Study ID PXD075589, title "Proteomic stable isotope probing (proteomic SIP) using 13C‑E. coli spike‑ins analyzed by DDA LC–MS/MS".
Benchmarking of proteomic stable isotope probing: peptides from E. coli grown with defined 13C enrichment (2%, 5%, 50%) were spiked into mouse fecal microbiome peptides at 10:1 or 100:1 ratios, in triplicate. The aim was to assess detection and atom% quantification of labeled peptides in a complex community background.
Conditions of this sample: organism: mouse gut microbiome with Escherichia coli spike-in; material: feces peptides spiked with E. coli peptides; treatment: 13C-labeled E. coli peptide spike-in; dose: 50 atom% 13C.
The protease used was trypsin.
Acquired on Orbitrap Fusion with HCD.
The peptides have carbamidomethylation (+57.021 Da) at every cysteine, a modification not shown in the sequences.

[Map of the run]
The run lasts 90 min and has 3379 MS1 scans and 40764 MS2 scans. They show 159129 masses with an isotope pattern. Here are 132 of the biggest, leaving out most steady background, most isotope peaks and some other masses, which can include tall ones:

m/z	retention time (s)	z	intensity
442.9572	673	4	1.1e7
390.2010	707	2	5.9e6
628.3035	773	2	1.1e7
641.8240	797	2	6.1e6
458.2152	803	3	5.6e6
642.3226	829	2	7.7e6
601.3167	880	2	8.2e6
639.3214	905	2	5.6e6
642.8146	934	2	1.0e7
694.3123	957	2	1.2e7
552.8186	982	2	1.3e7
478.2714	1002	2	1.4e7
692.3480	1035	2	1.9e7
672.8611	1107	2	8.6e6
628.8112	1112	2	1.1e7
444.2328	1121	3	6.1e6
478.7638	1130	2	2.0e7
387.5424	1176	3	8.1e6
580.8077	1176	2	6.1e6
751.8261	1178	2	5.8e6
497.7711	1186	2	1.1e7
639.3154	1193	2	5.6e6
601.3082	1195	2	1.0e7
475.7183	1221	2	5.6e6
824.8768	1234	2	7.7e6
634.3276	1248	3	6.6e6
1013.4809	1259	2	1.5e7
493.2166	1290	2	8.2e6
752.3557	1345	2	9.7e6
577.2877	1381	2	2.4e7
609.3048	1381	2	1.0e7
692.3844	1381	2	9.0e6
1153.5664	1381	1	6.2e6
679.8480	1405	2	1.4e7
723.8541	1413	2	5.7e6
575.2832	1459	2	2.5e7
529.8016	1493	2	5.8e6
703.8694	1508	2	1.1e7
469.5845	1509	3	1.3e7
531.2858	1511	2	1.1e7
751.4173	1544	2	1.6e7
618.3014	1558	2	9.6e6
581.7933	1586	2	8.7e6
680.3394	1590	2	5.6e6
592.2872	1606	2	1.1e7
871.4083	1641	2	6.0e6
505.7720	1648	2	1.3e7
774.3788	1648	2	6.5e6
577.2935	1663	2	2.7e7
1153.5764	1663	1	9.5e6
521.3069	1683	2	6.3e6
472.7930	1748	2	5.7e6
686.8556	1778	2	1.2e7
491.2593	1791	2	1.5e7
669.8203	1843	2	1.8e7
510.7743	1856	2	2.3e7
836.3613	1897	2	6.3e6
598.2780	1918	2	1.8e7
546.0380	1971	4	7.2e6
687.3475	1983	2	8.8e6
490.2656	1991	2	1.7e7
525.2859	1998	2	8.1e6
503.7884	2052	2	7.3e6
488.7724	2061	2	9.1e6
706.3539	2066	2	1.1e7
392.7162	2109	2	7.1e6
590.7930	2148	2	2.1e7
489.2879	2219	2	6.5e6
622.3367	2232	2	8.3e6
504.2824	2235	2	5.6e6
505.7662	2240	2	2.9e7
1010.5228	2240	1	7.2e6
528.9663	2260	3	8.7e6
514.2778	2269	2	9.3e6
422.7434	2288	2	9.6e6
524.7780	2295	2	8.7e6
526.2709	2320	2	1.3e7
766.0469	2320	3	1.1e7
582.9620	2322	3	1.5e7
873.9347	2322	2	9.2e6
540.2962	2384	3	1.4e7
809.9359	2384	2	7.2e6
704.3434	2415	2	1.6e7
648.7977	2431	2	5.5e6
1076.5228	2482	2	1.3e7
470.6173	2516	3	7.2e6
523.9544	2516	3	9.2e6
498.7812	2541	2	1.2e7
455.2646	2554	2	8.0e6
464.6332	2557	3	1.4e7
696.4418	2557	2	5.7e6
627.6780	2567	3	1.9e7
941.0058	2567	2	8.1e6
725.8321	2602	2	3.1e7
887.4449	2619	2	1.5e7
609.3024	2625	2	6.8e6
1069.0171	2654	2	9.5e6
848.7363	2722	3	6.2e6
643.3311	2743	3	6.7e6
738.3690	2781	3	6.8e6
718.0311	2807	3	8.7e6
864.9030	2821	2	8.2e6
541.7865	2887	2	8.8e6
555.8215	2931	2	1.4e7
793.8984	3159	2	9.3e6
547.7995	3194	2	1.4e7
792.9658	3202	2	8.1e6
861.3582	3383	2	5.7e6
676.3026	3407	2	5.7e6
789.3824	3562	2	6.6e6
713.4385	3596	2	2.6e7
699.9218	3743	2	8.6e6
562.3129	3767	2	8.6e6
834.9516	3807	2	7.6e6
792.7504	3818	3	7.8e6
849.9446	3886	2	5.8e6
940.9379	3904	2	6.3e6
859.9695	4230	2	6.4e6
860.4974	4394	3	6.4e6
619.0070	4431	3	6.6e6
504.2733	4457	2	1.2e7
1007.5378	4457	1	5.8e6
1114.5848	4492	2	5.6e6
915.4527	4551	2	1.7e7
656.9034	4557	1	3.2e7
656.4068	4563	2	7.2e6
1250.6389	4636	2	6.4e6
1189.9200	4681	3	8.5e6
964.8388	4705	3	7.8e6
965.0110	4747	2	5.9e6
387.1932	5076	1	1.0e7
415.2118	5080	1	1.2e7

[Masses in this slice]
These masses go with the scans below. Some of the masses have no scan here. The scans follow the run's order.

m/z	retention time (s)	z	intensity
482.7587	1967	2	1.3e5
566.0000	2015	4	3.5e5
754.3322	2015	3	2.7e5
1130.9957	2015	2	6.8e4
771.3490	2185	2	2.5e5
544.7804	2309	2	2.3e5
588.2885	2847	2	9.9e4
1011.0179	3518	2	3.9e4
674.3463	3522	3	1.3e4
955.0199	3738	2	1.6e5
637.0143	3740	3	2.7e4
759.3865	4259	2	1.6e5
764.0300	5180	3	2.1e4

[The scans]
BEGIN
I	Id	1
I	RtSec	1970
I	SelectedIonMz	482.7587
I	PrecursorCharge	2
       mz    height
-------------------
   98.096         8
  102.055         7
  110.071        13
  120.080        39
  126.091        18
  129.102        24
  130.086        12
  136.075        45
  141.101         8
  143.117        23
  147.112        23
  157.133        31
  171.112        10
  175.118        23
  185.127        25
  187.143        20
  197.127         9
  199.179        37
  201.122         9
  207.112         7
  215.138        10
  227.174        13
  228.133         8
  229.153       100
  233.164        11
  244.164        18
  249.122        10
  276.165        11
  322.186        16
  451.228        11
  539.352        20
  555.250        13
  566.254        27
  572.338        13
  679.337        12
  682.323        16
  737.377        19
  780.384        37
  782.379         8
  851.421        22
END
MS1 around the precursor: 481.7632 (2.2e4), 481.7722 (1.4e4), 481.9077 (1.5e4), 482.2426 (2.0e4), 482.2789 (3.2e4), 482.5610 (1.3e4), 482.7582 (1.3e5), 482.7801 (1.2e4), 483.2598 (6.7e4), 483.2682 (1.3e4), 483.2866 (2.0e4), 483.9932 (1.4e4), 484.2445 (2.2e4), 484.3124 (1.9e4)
Candidate peptides:
1. IATIDEFR, strong
2. LATLEFDR, very weak
More than one sequence is compatible with the scan.
Labelled peaks, assuming the first:
120.080	F immonium
780.384	y6
157.133	a2
566.254	y4
185.127	b2
175.118	y1
851.421	y7
322.186	y2
679.337	y5
451.228	y3
102.055	E immonium

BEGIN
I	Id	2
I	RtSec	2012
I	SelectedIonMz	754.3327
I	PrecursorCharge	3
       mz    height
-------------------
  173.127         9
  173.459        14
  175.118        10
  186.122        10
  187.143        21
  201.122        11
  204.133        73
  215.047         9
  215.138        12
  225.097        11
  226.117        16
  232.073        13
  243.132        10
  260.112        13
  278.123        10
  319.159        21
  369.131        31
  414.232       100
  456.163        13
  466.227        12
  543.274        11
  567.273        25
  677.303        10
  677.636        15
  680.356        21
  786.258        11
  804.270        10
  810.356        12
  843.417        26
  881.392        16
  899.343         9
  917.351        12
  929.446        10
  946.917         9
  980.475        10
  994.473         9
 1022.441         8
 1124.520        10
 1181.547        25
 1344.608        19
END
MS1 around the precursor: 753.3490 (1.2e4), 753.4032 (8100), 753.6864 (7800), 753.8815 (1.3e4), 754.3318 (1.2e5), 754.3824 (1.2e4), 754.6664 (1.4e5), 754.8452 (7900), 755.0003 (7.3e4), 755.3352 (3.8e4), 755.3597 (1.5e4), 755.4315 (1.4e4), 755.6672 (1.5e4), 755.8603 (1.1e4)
Candidate peptides:
1. ACHSTCSIYGSGHYITFDGK, very strong
Labelled peaks:
204.133	y2
369.131	b3
843.417	y7
1181.547	y11
567.273	y5
319.159	y3
187.143	int. IT-CO
680.356	y6
1344.608	y12
677.636	y18+++ isotope
456.163	b4
232.073	b2
466.227	y4
917.351	b8
215.138	int. IT
786.258	b7-H2O
225.097	int. HS
201.122	int. SI
1124.520	y10
980.475	y8
804.270	b7
186.122	y2-H2O
677.303	y18+++
946.917	y17++
173.127	int. SI-CO
899.343	b8-H2O

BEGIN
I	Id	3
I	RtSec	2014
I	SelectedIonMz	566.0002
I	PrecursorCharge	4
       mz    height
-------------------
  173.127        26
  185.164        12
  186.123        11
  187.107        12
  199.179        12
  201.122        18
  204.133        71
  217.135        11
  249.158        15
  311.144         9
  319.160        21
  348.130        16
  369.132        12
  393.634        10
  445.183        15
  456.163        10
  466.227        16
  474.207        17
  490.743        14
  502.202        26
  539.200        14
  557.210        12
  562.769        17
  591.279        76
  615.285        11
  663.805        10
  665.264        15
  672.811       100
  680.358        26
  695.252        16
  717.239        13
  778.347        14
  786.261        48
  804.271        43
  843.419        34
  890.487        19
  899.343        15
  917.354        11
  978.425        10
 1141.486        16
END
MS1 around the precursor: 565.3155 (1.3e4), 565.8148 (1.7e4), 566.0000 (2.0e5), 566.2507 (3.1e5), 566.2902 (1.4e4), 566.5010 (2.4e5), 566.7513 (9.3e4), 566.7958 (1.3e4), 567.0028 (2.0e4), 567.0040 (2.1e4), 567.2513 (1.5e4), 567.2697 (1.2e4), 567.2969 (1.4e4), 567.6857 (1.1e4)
The same neutral mass as scan 2, at another charge and at about the same time. The peaks in common include that scan's b4, b7, b8, y2, y3, y4, y6 and y7.
Candidate peptides:
1. ACHSTCSIYGSGHYITFDGK, very strong
Labelled peaks:
672.811	y12++
591.279	y11++
204.133	y2
786.261	b7-H2O
804.271	b7
843.419	y7
173.127	int. SI-CO
680.358	y6
319.160	y3
201.122	int. SI
562.769	y10++
466.227	y4
899.343	b8-H2O
445.183	int. SGHY
490.743	y8++
539.200	b5-H2O
717.239	b6
369.132	b3
187.107	y2-NH3
557.210	b5
186.123	y2-H2O
917.354	b8
456.163	b4
393.634	b7-H2O++
663.805	y12-H2O++

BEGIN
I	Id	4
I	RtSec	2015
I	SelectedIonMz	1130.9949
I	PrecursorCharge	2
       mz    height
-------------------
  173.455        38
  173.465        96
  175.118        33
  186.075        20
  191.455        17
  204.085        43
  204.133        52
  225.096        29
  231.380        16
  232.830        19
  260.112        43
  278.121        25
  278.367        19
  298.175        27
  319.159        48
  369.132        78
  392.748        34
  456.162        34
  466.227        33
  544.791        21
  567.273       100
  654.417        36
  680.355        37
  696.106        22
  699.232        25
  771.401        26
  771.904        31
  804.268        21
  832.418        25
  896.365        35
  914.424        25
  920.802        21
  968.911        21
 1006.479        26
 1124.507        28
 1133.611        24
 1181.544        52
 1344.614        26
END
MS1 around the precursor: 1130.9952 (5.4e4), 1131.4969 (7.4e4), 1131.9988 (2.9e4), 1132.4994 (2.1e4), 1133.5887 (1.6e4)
Same neutral mass as scan 2, at another charge and at about the same time. Shared peaks include scan 2's b7, y2, y3, y4, y5, y6, y11 and y12.
Candidate peptides:
1. ACHSTCSIYGSGHYITFDGK, very strong
Labelled peaks:
567.273	y5
369.132	b3
204.133	y2
1181.544	y11
319.159	y3
680.355	y6
456.162	b4
466.227	y4
1344.614	y12
699.232	b6-H2O
804.268	b7

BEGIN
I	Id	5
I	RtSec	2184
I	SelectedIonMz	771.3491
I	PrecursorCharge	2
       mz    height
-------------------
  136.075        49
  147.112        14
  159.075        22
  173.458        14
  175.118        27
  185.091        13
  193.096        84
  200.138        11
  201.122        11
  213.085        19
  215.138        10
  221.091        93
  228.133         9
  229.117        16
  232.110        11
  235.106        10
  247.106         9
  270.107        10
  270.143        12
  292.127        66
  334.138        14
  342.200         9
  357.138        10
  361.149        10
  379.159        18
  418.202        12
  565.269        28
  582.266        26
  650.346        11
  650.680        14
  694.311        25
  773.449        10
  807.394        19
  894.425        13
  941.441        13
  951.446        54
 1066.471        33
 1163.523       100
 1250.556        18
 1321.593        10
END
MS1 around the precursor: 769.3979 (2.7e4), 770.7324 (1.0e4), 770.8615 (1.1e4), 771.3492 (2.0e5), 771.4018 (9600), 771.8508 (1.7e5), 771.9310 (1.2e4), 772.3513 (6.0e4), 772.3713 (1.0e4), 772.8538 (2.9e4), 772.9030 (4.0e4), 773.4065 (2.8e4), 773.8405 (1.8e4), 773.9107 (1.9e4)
Candidate peptides:
1. GYASPDGSLEFNER, very strong
Labelled peaks:
1163.523	y10
221.091	b2
193.096	a2
292.127	b3
951.446	y8
136.075	Y immonium
1066.471	y9
565.269	y4
175.118	y1
582.266	y10++
694.311	y5
159.075	int. AS
807.394	y6
213.085	int. PD
1250.556	y11
379.159	b4
185.091	int. SP
894.425	y7
418.202	y3
201.122	int. SL
357.138	int. SPDG
361.149	b4-H2O
235.106	int. YA
270.107	int. PDG
1321.593	y12

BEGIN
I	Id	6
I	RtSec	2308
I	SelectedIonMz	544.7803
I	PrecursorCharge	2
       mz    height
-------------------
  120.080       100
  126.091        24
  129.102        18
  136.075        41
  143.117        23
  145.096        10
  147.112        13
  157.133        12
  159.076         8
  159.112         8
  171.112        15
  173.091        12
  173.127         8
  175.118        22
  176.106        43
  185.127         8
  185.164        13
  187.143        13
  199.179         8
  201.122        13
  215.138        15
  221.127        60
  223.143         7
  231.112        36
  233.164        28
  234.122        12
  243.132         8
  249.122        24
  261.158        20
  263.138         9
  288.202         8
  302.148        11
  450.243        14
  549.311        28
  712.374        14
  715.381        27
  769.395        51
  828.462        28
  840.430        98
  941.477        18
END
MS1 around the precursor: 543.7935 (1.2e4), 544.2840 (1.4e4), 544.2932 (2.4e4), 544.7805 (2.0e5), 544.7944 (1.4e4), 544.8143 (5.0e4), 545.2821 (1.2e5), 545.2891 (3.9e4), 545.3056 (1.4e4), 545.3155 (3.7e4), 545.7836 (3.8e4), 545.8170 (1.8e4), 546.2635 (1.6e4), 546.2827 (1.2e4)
Candidate peptides:
1. FTAGYVQFR, very strong
Labelled peaks:
120.080	F immonium
840.430	y7
221.127	a2
769.395	y6
136.075	Y immonium
231.112	b2-H2O
549.311	y4
249.122	b2
175.118	y1
941.477	y8
712.374	y5
450.243	y3
173.091	int. TA
302.148	b3-H2O
145.096	int. TA-CO
263.138	int. YV

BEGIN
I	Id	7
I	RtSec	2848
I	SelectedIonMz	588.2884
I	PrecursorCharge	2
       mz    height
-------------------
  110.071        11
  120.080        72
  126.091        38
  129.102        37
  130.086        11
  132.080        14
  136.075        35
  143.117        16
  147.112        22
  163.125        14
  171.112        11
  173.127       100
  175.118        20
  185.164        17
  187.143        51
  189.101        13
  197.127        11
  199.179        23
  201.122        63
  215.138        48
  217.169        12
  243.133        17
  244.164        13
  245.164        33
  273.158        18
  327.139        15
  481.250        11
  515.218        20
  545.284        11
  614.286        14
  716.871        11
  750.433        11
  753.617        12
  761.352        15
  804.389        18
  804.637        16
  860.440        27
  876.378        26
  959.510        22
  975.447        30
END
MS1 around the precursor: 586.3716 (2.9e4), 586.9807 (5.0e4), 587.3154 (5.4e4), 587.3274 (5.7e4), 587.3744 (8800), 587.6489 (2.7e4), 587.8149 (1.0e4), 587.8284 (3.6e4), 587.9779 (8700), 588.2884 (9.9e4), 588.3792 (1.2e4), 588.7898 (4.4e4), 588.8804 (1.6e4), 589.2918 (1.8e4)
Candidate peptides:
1. SIVDFVTSHGN, very strong
Labelled peaks:
173.127	a2
120.080	F immonium
201.122	b2
975.447	y9
876.378	y8
515.218	y5
761.352	y7
327.139	y3
614.286	y6
110.071	H immonium

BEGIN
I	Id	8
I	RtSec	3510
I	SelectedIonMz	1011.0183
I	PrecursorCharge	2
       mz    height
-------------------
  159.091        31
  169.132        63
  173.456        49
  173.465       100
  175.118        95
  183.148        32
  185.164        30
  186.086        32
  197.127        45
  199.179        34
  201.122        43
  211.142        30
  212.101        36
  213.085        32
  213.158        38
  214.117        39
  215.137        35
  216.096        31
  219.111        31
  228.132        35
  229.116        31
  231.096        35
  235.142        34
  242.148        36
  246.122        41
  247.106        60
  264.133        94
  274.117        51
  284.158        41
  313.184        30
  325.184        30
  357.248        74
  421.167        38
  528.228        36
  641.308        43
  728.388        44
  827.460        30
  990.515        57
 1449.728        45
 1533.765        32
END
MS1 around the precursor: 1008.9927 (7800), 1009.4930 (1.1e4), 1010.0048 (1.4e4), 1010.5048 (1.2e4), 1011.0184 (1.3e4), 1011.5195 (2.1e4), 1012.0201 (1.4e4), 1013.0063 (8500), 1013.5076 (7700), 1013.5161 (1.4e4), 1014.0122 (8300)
Candidate peptides:
1. QYPVSDELVYVDQQPLK, strong
Labelled peaks:
264.133	a2
357.248	y3
990.515	y8
274.117	b2-H2O
728.388	y6
641.308	int. PVSDEL
284.158	int. PVS
528.228	int. PVSDE
1533.765	y13
827.460	y7

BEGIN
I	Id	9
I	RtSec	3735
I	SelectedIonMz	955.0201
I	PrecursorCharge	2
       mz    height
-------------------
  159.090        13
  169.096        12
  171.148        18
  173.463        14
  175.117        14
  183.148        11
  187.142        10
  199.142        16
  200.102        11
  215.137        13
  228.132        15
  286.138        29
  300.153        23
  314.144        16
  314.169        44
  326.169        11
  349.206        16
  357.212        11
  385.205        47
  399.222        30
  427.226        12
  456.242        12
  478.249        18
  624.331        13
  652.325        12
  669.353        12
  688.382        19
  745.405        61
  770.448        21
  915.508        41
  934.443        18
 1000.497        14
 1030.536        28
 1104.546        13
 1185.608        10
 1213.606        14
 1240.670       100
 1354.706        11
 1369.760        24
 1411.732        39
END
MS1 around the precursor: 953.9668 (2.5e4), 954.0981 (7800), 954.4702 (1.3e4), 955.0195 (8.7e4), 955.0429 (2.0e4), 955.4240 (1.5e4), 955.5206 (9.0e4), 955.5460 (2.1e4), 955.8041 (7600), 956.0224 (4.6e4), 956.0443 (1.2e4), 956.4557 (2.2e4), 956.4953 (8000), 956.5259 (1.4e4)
Candidate peptides:
1. VVDALGNPIDGLGPIETTK, very strong
Labelled peaks:
1240.670	y12
745.405	y7
385.205	b4
314.169	b3
915.508	y9
1411.732	y14
399.222	int. VDAL
286.138	int. VDA
1030.536	y10
300.153	int. DAL
688.382	y6
478.249	y4
171.148	a2
199.142	b2
349.206	y3
228.132	int. GLG
669.353	b7
652.325	b7-NH3
326.169	int. PID
1354.706	y13
357.212	a4

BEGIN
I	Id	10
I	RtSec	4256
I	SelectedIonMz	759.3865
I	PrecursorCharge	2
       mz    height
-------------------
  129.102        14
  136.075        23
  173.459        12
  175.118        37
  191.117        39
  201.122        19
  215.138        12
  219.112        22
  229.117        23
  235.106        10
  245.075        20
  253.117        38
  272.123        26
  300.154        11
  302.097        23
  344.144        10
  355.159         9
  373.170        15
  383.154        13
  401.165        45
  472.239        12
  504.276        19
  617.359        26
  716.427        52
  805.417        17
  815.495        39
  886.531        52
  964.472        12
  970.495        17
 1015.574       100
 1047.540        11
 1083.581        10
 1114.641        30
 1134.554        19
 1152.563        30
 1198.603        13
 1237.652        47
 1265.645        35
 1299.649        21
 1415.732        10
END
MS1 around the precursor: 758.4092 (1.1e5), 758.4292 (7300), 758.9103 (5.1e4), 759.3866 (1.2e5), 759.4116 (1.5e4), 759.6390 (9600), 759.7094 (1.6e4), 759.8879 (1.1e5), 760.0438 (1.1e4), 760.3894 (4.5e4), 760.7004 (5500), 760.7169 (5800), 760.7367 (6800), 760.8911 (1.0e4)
Candidate peptides:
1. AFTDLTRPYSIFS, very strong
Labelled peaks:
1237.652	a11
191.117	a2
253.117	y2
1265.645	b11
1152.563	b10
136.075	Y immonium
219.112	b2
1299.649	y11
1134.554	b10-H2O
970.495	y8
805.417	b7
1198.603	y10
1083.581	y9
235.106	y2-H2O

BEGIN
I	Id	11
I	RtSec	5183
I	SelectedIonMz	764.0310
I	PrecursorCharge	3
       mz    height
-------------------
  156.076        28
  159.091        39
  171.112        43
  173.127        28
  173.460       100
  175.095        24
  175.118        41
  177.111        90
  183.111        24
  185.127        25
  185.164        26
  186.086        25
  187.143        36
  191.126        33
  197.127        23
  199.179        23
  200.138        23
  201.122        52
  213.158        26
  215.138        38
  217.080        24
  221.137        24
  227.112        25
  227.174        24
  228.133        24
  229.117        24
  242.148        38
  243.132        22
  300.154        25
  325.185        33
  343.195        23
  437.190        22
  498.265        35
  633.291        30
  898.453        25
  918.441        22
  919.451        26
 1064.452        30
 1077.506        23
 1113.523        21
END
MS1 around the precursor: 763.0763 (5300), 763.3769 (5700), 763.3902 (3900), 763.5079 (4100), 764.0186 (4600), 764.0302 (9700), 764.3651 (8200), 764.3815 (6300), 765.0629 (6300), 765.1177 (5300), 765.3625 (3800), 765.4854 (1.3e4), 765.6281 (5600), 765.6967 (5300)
Candidate peptides:
1. TGFHFCGGSLISENWVVTAAH, strong
Labelled peaks:
159.091	W immonium
498.265	y5
1064.452	b10
156.076	y1
227.112	y2
1113.523	y10

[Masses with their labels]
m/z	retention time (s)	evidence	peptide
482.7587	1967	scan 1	IATIDEFR
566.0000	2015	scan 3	ACHSTCSIYGSGHYITFDGK
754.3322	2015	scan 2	ACHSTCSIYGSGHYITFDGK
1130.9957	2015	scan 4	ACHSTCSIYGSGHYITFDGK
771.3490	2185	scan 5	GYASPDGSLEFNER
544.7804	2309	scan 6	FTAGYVQFR
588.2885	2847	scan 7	SIVDFVTSHGN
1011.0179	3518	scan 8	QYPVSDELVYVDQQPLK
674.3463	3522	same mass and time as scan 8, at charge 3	QYPVSDELVYVDQQPLK
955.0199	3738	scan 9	VVDALGNPIDGLGPIETTK
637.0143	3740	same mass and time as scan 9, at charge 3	VVDALGNPIDGLGPIETTK
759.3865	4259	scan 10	AFTDLTRPYSIFS
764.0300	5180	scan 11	TGFHFCGGSLISENWVVTAAH